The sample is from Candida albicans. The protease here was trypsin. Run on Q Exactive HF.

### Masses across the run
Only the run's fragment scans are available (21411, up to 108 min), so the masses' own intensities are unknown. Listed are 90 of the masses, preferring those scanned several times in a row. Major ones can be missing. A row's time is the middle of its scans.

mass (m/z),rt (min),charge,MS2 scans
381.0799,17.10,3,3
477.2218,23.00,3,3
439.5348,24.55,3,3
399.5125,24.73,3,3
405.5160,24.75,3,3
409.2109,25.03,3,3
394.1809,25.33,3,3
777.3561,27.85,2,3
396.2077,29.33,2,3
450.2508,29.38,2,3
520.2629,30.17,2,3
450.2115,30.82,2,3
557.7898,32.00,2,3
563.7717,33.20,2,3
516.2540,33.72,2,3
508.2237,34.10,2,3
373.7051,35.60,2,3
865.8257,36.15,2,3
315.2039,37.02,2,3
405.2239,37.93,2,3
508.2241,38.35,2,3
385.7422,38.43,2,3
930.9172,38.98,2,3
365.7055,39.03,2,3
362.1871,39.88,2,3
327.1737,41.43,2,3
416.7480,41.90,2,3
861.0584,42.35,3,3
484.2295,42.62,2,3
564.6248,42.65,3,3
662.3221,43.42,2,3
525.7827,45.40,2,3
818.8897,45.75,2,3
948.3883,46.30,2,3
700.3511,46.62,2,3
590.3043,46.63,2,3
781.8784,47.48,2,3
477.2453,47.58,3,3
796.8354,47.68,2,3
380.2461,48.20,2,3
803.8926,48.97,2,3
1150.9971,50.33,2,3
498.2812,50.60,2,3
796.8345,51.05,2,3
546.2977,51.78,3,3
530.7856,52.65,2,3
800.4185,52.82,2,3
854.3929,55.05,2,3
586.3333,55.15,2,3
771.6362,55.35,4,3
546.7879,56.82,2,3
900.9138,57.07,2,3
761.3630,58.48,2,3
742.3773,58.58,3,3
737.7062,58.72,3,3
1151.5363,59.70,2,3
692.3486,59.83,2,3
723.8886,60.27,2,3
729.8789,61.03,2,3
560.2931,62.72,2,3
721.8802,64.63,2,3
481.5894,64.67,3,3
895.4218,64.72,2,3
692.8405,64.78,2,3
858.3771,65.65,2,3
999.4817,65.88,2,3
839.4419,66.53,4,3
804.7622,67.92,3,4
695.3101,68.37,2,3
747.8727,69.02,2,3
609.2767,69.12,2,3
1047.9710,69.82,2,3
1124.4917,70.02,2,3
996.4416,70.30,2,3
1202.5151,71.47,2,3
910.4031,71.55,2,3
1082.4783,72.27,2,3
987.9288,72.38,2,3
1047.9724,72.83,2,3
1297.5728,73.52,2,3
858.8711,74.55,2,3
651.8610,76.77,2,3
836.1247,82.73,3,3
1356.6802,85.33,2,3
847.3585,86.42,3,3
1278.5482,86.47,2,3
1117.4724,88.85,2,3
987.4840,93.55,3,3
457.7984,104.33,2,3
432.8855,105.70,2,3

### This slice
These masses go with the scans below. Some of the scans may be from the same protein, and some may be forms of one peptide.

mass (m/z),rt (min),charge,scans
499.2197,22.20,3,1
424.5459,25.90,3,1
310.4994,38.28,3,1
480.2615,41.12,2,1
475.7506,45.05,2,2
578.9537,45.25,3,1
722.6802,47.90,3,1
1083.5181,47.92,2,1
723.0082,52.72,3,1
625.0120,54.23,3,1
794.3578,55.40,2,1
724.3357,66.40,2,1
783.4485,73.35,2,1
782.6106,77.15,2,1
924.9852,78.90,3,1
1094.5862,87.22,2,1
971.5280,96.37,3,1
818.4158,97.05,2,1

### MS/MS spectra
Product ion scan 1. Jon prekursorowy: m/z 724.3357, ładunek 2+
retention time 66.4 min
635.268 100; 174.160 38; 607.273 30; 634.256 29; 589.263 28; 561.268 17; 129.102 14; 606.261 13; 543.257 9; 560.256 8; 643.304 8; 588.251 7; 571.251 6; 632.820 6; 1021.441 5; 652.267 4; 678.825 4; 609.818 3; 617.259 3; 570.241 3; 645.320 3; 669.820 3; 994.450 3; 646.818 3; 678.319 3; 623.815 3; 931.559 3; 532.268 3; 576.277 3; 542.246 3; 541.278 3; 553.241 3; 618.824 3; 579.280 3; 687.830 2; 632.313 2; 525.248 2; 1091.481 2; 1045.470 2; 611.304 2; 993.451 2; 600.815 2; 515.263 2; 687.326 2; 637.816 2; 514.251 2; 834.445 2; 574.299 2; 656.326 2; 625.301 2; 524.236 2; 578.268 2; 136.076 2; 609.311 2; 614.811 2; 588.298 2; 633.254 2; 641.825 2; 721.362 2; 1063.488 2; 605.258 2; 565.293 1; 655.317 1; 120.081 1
Rank 1: no peptide assigned

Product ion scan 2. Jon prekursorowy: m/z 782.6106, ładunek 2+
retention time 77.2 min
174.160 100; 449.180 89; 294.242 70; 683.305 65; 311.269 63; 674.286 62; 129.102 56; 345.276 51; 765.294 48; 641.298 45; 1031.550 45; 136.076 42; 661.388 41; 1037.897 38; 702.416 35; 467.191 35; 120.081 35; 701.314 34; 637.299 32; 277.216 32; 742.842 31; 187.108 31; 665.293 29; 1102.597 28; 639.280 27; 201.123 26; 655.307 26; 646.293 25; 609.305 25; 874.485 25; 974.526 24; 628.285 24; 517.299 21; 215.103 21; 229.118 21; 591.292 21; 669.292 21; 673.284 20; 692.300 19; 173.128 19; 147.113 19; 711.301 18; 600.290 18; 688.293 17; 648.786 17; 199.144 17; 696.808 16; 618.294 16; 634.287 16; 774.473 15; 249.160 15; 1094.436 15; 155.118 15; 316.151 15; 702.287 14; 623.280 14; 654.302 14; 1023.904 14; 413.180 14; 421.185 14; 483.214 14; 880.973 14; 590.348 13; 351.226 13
Rank 1: unidentified

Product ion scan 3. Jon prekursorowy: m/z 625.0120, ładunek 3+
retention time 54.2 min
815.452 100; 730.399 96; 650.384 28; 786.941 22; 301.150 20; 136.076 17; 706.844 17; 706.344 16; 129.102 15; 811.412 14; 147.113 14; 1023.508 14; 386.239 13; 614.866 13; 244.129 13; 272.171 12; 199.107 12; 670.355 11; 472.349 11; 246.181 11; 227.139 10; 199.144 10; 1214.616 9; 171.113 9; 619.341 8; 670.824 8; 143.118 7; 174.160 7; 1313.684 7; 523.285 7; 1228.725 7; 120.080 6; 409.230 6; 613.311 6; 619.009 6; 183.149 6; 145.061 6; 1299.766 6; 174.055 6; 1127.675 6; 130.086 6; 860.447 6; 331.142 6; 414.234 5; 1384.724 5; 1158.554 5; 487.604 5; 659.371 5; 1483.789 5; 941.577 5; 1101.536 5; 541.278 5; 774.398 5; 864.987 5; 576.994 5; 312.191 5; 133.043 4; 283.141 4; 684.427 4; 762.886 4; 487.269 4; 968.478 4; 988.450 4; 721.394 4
Rank 1: SGVGIC(+57.02)ATSVTRPDLLVK (confidence 99%)
Protein: V-type proton ATPase proteolipid subunit (CUP5, A0A1D8PK00)
Assignments: 129.102 is y1-H2O | 130.086 is y1-NH3 | 133.043 is C(cam) immonium | 143.118 is internal GI-CO | 145.061 is b2 | 147.113 is y1 | 171.113 is internal GI | 244.129 is b3 | 246.181 is y2 | 283.141 is b4-H2O | 301.150 is b4 | 331.142 is internal GIC(+57.02) | 386.239 is a5 | 414.234 is b5 | 472.349 is y4 | 576.994 is y16+++ | 614.866 is y11++ | 619.009 is precursor-H2O+++ | 619.341 is precursor-NH3+++ | 650.384 is y12++ | 684.427 is y6 | 721.394 is y13-H2O++ | 730.399 is y13++ | 786.941 is y14++ | 815.452 is y15++ | 864.987 is y16++ | 941.577 is y8 | 1127.675 is y10 | 1228.725 is y11 | 1299.766 is y12

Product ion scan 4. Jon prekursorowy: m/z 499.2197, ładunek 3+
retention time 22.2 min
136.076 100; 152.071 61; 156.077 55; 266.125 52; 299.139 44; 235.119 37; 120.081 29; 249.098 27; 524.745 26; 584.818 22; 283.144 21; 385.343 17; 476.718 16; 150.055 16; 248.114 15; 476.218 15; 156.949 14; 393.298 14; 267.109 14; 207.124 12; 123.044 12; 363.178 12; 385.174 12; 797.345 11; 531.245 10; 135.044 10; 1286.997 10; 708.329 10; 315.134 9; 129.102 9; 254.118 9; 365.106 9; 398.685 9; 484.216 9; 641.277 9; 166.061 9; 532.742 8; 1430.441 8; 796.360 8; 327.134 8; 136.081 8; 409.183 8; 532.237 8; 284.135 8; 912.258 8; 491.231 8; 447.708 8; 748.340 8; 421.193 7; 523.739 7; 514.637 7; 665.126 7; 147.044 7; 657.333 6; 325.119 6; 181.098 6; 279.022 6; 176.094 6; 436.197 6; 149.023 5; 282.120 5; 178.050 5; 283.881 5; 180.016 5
Rank 1: no confident match

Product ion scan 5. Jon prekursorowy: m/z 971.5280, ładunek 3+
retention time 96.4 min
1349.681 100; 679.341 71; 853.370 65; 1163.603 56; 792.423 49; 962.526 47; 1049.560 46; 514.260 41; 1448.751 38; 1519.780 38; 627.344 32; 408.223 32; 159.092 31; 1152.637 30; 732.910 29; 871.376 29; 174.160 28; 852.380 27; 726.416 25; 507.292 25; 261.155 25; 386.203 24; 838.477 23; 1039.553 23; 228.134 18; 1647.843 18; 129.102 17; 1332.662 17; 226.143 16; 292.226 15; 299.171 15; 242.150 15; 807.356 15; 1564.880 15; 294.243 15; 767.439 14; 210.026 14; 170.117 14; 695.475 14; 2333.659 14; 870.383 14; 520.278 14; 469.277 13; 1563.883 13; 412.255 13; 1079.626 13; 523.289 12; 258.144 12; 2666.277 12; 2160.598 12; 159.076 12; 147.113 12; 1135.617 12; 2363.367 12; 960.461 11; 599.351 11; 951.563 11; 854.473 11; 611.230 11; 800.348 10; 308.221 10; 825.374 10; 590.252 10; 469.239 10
Rank 1: SAVQGAIVQGGALIQAVWNSGLLGDVFNK (confidence 99%)
Protein: Op4p (OP4, A0A1D8PFJ9)
Assignments: 129.102 is y1-H2O | 147.113 is y1 | 159.076 is b2 | 159.092 is W immonium | 228.134 is internal VQ | 242.150 is internal IQ | 258.144 is b3 | 261.155 is y2 | 299.171 is internal AVQ | 386.203 is b4 | 408.223 is y3 | 412.255 is internal AIVQ | 507.292 is y4 | 514.260 is b6 | 599.351 is a7 | 627.344 is b7 | 679.341 is y6 | 726.416 is b8 | 792.423 is y7 | 854.473 is b9 | 962.526 is y9 | 1039.553 is b12 | 1049.560 is y10 | 1135.617 is b13-NH3 | 1152.637 is b13 | 1163.603 is y11 | 1332.662 is y12-NH3 | 1349.681 is y12 | 1448.751 is y13 | 1519.780 is y14 | 1563.883 is b17 | 1564.880 is b17 M+1 | 1647.843 is y15

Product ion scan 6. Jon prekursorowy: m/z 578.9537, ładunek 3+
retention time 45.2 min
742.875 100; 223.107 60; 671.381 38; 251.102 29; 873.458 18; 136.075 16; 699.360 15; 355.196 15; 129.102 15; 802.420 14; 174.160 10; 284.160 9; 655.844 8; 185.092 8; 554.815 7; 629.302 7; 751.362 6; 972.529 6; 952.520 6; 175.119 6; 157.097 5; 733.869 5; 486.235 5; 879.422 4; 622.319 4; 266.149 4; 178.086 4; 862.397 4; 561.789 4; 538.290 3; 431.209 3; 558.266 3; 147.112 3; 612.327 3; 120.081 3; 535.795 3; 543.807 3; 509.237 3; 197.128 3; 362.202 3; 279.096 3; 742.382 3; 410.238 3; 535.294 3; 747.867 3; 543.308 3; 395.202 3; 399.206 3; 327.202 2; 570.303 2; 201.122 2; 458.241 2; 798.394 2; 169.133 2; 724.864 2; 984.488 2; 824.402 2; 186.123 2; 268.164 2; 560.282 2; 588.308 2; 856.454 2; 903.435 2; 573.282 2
Rank 1: SYSSSDRPIIAYYGR (confidence 99%)
Protein: Axl2p (AXL2, A0A1D8PM01)
Assignments: 136.075 is Y immonium | 175.119 is y1 | 223.107 is a2 | 251.102 is b2 | 395.202 is y3 | 554.815 is y9++ | 558.266 is y4 | 612.327 is y10++ | 629.302 is y5 | 655.844 is y11++ | 699.360 is y12++ | 733.869 is y13-H2O++ | 742.382 is y6 | 742.875 is y13++ | 824.402 is y14++ | 952.520 is y8

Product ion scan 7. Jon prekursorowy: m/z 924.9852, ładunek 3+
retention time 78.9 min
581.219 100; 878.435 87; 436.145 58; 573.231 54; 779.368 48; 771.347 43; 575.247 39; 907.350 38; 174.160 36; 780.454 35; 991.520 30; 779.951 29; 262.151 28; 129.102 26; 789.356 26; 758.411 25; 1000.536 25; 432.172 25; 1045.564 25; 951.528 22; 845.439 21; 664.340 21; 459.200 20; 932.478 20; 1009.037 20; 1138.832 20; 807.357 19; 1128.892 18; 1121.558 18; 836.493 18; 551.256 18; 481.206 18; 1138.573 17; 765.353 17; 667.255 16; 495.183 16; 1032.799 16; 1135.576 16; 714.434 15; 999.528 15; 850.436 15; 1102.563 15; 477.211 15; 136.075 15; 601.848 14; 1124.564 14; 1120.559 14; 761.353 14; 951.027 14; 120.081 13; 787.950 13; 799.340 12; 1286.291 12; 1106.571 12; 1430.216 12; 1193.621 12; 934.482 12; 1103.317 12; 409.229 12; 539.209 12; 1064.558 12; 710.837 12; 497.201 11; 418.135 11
Rank 1: none found

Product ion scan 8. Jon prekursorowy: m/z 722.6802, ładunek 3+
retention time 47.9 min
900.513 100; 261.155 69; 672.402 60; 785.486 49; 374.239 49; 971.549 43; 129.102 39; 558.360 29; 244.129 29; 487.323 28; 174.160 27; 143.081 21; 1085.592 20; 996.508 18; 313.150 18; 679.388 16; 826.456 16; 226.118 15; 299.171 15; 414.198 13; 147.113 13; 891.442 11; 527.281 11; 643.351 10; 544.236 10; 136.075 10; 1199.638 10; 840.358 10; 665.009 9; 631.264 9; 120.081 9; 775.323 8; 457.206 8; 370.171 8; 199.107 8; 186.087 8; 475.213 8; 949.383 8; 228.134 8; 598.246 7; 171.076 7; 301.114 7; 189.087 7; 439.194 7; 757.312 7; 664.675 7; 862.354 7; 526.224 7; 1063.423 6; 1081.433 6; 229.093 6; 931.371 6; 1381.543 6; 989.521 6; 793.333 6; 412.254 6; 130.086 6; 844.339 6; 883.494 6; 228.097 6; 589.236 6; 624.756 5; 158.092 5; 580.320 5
Rank 1: AATSGSSSGSSSNNADLNALINK (confidence 99%)
Protein: Op4p (OP4, A0A1D8PFJ9)
Assignments: 129.102 is y1-H2O | 130.086 is y1-NH3 | 143.081 is b2 | 147.113 is y1 | 158.092 is internal NA-CO | 171.076 is internal TS-H2O | 186.087 is internal NA | 189.087 is internal TS | 226.118 is b3-H2O | 228.134 is internal LN | 229.093 is internal NN | 244.129 is b3 | 261.155 is y2 | 299.171 is internal LNA | 301.114 is internal NAD | 313.150 is b4-H2O | 370.171 is b5-H2O | 374.239 is y3 | 412.254 is internal LNAL | 414.198 is internal NADL | 457.206 is b6-H2O | 475.213 is b6 | 487.323 is y4 | 544.236 is b7-H2O | 558.360 is y5 | 631.264 is b8-H2O | 672.402 is y6 | 775.323 is b10-H2O | 785.486 is y7 | 793.333 is b10 | 862.354 is b11-H2O | 883.494 is y8-NH3 | 900.513 is y8 | 949.383 is b12-H2O | 971.549 is y9 | 1063.423 is b13-H2O | 1081.433 is b13 | 1085.592 is y10 | 1199.638 is y11 | 1381.543 is b16

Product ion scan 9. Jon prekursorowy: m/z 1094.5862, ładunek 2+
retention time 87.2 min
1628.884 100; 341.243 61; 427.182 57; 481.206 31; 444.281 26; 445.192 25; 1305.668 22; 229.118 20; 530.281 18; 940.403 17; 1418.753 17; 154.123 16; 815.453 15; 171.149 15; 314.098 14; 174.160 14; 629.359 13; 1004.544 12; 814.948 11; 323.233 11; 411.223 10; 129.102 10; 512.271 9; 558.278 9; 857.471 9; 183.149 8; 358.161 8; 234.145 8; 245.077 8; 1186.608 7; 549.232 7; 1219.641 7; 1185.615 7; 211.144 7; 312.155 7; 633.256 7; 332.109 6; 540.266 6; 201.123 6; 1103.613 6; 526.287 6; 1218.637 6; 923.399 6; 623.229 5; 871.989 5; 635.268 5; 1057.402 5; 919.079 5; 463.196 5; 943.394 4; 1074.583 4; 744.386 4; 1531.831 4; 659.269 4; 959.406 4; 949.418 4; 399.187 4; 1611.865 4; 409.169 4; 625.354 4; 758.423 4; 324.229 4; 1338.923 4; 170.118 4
Rank 1: IDESIPILSDVFLDGQPISK picked at isotope +2 (confidence 99%)
Protein: Axl2p (AXL2, A0A1D8PM01)
Assignments: 129.102 is y1-H2O | 183.149 is internal IP-CO | 201.123 is a2 | 211.144 is internal IP | 229.118 is b2 | 234.145 is y2 | 245.077 is internal DE | 314.098 is internal DES-H2O | 324.229 is internal IPI | 332.109 is internal DES | 358.161 is b3 | 427.182 is b4-H2O | 444.281 is y4 | 445.192 is b4 | 526.287 is internal PILSD | 530.281 is a5 | 540.266 is b5-H2O | 558.278 is b5 | 625.354 is internal PILSDV | 629.359 is y6 | 744.386 is y7 | 814.948 is y15++ | 815.453 is y15++ M+1 | 857.471 is y8 | 1004.544 is y9 | 1103.613 is y10 | 1218.637 is y11 | 1219.641 is y11 M+1 | 1305.668 is y12 | 1418.753 is y13 | 1531.831 is y14 | 1611.865 is y15-NH3 | 1628.884 is y15

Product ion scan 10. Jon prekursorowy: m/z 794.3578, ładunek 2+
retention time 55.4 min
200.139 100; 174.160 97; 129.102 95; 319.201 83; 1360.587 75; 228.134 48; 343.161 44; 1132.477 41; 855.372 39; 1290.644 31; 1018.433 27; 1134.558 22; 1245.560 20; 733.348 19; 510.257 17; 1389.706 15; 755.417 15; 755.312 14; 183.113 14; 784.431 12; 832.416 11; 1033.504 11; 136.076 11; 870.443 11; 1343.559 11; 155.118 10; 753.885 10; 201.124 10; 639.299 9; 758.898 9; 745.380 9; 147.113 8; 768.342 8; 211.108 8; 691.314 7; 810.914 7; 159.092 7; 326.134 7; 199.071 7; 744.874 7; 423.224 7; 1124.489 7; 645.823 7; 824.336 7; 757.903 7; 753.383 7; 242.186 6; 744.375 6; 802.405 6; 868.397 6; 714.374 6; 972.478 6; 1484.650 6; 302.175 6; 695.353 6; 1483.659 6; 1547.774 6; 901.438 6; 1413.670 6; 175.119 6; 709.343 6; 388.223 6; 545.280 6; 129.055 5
Rank 1: NIDLNYSEESFEK (confidence 90%)
Protein: Polyadenylate-binding protein, cytoplasmic and nuclear (PAB1, Q5AI15)
Assignments: 129.102 is y1-H2O | 136.076 is Y immonium | 147.113 is y1 | 200.139 is a2 | 211.108 is b2-NH3 | 228.134 is b2 | 326.134 is b3-NH3 | 343.161 is b3 | 423.224 is y3 | 510.257 is y4 | 639.299 is y5 | 733.348 is b6 | 768.342 is y6 | 855.372 is y7 | 1018.433 is y8 | 1132.477 is y9 | 1245.560 is y10 | 1343.559 is y11-NH3 | 1360.587 is y11

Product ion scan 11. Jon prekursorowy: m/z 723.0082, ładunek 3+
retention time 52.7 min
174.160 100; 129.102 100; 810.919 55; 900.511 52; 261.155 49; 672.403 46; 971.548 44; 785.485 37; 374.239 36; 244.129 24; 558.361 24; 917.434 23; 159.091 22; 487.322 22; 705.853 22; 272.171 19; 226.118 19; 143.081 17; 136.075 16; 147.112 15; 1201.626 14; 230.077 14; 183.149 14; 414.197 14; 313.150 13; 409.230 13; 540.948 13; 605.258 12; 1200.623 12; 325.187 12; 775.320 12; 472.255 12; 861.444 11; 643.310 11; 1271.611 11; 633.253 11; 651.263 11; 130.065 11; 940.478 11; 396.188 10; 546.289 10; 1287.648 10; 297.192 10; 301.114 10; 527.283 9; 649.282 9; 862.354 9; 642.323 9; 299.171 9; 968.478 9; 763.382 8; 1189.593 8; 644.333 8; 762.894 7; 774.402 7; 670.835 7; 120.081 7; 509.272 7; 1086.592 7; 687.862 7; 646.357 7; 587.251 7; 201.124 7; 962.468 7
Against scan 8, the neutral mass is about 0.98 Da heavier. The peaks in common include that scan's y2, y3, y4, y5, y6, y7, y8 and y9. Moved by the same mass: scan 8's y11 to 1200.623.
Rank 1: AATSGSSSGSSSNN(+0.98)ADLNALINK (confidence 70%) or AATSGSSSGSSSN(+0.98)NADLNALINK (confidence 25%)
The fragments leave the site open.
Protein: Op4p (OP4, A0A1D8PFJ9)
Assignments under the best match: 129.102 is y1-H2O | 143.081 is b2 | 147.112 is y1 | 226.118 is b3-H2O | 244.129 is b3 | 261.155 is y2 | 299.171 is internal LNA | 301.114 is internal NN(+0.98)A | 313.150 is b4-H2O | 374.239 is y3 | 414.197 is internal ADLN | 487.322 is y4 | 558.361 is y5 | 644.333 is y12++ | 649.282 is b8 | 672.403 is y6 | 775.320 is b10-H2O | 785.485 is y7 | 862.354 is b11-H2O | 900.511 is y8 | 971.548 is y9 | 1200.623 is y11 | 1201.626 is y11 M+1 | 1287.648 is y12

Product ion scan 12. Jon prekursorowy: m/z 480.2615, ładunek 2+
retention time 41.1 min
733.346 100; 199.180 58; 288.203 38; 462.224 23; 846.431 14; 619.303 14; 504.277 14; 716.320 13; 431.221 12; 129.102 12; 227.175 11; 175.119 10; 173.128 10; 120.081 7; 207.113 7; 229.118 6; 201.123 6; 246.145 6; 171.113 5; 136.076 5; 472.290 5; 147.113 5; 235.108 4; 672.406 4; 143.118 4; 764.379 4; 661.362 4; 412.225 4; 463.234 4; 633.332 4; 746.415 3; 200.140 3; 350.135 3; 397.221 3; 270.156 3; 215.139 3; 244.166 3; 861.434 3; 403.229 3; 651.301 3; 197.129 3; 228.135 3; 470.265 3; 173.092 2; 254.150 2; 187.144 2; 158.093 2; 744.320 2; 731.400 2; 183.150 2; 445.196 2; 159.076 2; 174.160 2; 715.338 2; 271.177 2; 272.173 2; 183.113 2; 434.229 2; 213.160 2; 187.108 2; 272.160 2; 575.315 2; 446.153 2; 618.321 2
Rank 1: LINDTDLR (confidence 99%)
Protein: Op4p (OP4, A0A1D8PFJ9)
Assignments: 158.093 is y1-NH3 | 175.119 is y1 | 199.180 is a2 | 200.140 is internal IN-CO | 201.123 is internal DL-CO | 227.175 is b2 | 228.135 is internal IN | 229.118 is internal DL | 271.177 is y2-NH3 | 288.203 is y2 | 403.229 is y3 | 446.153 is internal NDTD | 504.277 is y4 | 619.303 is y5 | 715.338 is y6-H2O | 716.320 is y6-NH3 | 733.346 is y6 | 846.431 is y7

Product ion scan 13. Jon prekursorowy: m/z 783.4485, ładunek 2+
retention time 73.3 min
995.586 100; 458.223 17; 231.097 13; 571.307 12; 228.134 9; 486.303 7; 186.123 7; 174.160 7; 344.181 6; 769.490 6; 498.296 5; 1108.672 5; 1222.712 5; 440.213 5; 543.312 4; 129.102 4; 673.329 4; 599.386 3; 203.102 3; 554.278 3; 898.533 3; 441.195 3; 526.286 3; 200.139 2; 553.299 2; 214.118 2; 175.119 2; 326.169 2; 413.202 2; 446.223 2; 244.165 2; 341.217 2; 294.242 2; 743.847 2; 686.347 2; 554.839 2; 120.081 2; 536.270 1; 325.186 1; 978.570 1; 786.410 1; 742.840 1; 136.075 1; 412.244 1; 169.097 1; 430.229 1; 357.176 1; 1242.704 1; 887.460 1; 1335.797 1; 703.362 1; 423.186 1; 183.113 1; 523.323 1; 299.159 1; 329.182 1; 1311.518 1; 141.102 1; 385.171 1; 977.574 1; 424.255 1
Rank 1: TELNIPEGILPLTR (confidence 99%)
Protein: Small ribosomal subunit protein eS10 (RPS10, A0A1D8PI15)
Assignments: 175.119 is y1 | 200.139 is internal LN-CO | 203.102 is a2 | 228.134 is internal LN | 231.097 is b2 | 325.186 is internal NIP | 326.169 is b3-H2O | 341.217 is internal LNI | 344.181 is b3 | 357.176 is internal ELN | 430.229 is a4 | 440.213 is b4-H2O | 441.195 is b4-NH3 | 458.223 is b4 | 486.303 is y4 | 498.296 is y9++ | 543.312 is a5 | 553.299 is b5-H2O | 554.278 is b5-NH3 | 554.839 is y10++ | 571.307 is b5 | 599.386 is y5 | 769.490 is y7 | 898.533 is y8 | 977.574 is y9-H2O | 995.586 is y9 | 1108.672 is y10 | 1222.712 is y11 | 1335.797 is y12

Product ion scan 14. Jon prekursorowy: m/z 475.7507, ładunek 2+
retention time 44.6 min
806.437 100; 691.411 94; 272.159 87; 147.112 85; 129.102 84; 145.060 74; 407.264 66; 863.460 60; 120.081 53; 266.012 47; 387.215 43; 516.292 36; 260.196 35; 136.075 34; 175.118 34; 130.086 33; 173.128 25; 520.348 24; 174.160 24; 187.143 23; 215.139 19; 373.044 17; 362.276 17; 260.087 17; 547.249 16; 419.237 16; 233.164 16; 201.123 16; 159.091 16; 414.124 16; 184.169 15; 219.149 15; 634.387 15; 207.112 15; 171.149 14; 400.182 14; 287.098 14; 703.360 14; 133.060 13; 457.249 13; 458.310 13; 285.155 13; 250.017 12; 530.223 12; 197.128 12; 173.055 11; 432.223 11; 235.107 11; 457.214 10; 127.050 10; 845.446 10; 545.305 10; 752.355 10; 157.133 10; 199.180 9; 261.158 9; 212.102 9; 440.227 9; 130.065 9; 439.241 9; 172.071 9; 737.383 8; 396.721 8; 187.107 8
Rank 1: SGDGNIFIK (confidence 99%)
Protein: Polyadenylate-binding protein, cytoplasmic and nuclear (PAB1, Q5AI15)
Assignments: 120.081 is F immonium | 127.050 is b2-H2O | 129.102 is y1-H2O | 130.086 is y1-NH3 | 145.060 is b2 | 147.112 is y1 | 172.071 is internal GN | 173.055 is internal GD | 233.164 is internal IF-CO | 260.087 is b3 | 260.196 is y2 | 261.158 is internal IF | 285.155 is internal GNI | 287.098 is internal DGN | 400.182 is internal DGNI | 407.264 is y3 | 414.124 is b5-NH3 | 432.223 is internal GNIF | 520.348 is y4 | 634.387 is y5 | 691.411 is y6 | 806.437 is y7 | 845.446 is y8-H2O | 863.460 is y8

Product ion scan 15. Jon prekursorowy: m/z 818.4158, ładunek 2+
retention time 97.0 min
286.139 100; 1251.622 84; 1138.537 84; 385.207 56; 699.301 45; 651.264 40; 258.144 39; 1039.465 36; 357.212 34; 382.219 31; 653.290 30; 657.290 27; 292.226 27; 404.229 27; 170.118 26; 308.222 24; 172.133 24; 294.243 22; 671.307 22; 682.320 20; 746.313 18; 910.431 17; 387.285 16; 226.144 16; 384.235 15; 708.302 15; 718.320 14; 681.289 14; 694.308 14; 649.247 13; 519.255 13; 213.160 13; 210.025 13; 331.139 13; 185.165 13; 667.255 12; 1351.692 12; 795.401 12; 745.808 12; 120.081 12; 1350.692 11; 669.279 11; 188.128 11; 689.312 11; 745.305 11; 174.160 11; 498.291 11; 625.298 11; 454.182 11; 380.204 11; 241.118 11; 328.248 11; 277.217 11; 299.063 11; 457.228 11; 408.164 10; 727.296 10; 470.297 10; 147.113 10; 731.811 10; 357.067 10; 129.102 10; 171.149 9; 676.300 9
Rank 1: N(+0.98)GLVIVEDLYDWAK (confidence 98%)
Protein: Op4p (OP4, A0A1D8PFJ9)
Assignments: 129.102 is y1-H2O | 147.113 is y1 | 258.144 is a3 | 286.139 is b3 | 357.212 is a4 | 385.207 is b4 | 404.229 is y3 | 457.228 is internal IVED | 470.297 is a5 | 498.291 is b5 | 519.255 is y4 | 682.320 is y5 | 795.401 is y6 | 910.431 is y7 | 1039.465 is y8 | 1138.537 is y9 | 1251.622 is y10 | 1350.692 is y11 | 1351.692 is y11 M+1

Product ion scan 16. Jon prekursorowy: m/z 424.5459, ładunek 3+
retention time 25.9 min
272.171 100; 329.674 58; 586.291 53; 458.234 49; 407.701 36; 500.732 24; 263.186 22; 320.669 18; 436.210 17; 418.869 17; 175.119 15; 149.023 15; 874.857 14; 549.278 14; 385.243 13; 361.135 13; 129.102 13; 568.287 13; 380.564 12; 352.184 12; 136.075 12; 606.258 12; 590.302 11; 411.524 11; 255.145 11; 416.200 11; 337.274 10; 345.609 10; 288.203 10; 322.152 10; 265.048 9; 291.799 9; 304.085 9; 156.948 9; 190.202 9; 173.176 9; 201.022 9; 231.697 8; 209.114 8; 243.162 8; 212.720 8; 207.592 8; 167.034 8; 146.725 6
Rank 1: none found

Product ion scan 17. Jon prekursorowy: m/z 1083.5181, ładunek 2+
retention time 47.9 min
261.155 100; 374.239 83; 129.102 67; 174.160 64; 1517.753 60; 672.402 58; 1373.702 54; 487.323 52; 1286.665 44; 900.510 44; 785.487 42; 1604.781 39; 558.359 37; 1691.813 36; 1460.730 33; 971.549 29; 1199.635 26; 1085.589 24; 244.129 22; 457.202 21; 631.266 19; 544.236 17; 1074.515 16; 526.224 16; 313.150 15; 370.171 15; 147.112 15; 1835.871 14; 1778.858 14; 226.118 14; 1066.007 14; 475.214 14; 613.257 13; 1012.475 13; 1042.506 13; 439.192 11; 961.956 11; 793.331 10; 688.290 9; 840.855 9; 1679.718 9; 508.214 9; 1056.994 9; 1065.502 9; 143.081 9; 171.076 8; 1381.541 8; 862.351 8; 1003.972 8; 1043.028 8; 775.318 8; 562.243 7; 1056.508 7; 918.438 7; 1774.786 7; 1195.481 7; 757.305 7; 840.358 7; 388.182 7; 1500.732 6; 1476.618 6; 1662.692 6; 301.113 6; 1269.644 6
The same neutral mass as scan 8, in a different charge state and at about the same time. The peaks in common include that scan's y4, y5, y6, y7, y8, y9, y10 and y11.
Rank 1: AATSGSSSGSSSNNADLNALINK (confidence 99%)
Protein: Op4p (OP4, A0A1D8PFJ9)
Assignments: 129.102 is y1-H2O | 143.081 is b2 | 147.112 is y1 | 226.118 is b3-H2O | 244.129 is b3 | 261.155 is y2 | 301.113 is internal NAD | 313.150 is b4-H2O | 370.171 is b5-H2O | 374.239 is y3 | 388.182 is b5 | 457.202 is b6-H2O | 475.214 is b6 | 487.323 is y4 | 544.236 is b7-H2O | 558.359 is y5 | 562.243 is b7 | 631.266 is b8-H2O | 672.402 is y6 | 688.290 is b9-H2O | 775.318 is b10-H2O | 785.487 is y7 | 793.331 is b10 | 862.351 is b11-H2O | 900.510 is y8 | 918.438 is y19++ | 961.956 is y20++ | 971.549 is y9 | 1003.972 is y21-NH3++ | 1012.475 is y21++ | 1074.515 is precursor-H2O++ | 1085.589 is y10 | 1195.481 is b14 | 1199.635 is y11 | 1269.644 is y12-NH3 | 1286.665 is y12 | 1373.702 is y13 | 1381.541 is b16 | 1460.730 is y14 | 1476.618 is b17-H2O | 1500.732 is y15-NH3 | 1517.753 is y15 | 1604.781 is y16 | 1662.692 is b19-NH3 | 1679.718 is b19 | 1691.813 is y17 | 1774.786 is b20-H2O | 1778.858 is y18 | 1835.871 is y19

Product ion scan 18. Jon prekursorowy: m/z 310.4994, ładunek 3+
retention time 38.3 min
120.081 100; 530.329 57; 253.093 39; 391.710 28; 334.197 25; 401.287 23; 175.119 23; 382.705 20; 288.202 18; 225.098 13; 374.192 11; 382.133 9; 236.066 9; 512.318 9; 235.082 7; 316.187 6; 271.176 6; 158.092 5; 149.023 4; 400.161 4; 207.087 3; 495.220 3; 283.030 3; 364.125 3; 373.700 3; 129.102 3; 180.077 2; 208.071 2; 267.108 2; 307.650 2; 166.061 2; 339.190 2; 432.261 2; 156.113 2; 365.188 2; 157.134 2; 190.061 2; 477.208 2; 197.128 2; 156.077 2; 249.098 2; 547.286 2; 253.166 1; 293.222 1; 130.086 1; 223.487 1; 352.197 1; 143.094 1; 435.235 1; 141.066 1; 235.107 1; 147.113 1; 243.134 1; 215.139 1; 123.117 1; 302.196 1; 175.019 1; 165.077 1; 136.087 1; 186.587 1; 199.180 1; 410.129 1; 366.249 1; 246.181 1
Rank 1: DEHFIIR (confidence 40%) or anything else (confidence 60%)
Protein: Lrg1p (LRG1, A0A1D8PRQ6), if the peptide is right
Assignments: 120.081 is F immonium | 158.092 is y1-NH3 | 175.119 is y1 | 271.176 is y2-NH3 | 288.202 is y2 | 364.125 is b3-H2O | 382.133 is b3 | 401.287 is y3

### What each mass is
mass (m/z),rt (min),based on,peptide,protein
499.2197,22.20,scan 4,not assigned,-
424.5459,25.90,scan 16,not assigned,-
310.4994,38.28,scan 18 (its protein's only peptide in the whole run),DEHFIIR (only a guess),"LRG1, if the peptide is right (rests on one peptide)"
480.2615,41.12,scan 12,LINDTDLR,OP4
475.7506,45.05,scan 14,SGDGNIFIK,PAB1
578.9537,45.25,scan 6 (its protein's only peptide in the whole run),SYSSSDRPIIAYYGR,AXL2 (rests on one peptide)
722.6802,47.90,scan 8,AATSGSSSGSSSNNADLNALINK,OP4
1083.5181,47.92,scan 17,AATSGSSSGSSSNNADLNALINK,OP4
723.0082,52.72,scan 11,AATSGSSSGSSSNN(+0.98)ADLNALINK (site uncertain),OP4
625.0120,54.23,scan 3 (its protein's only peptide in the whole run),SGVGIC(+57.02)ATSVTRPDLLVK,CUP5 (rests on one peptide)
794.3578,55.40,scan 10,NIDLNYSEESFEK,PAB1
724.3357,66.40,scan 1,not assigned,-
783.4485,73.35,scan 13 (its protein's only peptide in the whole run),TELNIPEGILPLTR,RPS10 (rests on one peptide)
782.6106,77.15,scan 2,not assigned,-
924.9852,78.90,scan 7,not assigned,-
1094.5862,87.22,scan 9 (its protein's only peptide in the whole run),IDESIPILSDVFLDGQPISK picked at isotope +2,AXL2 (rests on one peptide)
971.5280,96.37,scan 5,SAVQGAIVQGGALIQAVWNSGLLGDVFNK,OP4
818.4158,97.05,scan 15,N(+0.98)GLVIVEDLYDWAK,OP4

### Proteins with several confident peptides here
- Scans 5, 8, 11, 12, 15 and 17: 4 peptides of Op4p (OP4, A0A1D8PFJ9). These scans cover residues 109-145, 248-261 and 340-362 of its 404 residues.
- Scans 6 and 9: 2 peptides of Axl2p (AXL2, A0A1D8PM01). These scans cover residues 140-154 and 237-256 of its 933 residues.
- Scans 10 and 14: 2 peptides of Polyadenylate-binding protein, cytoplasmic and nuclear (PAB1, Q5AI15). These scans cover residues 137-145 and 239-251 of its 629 residues.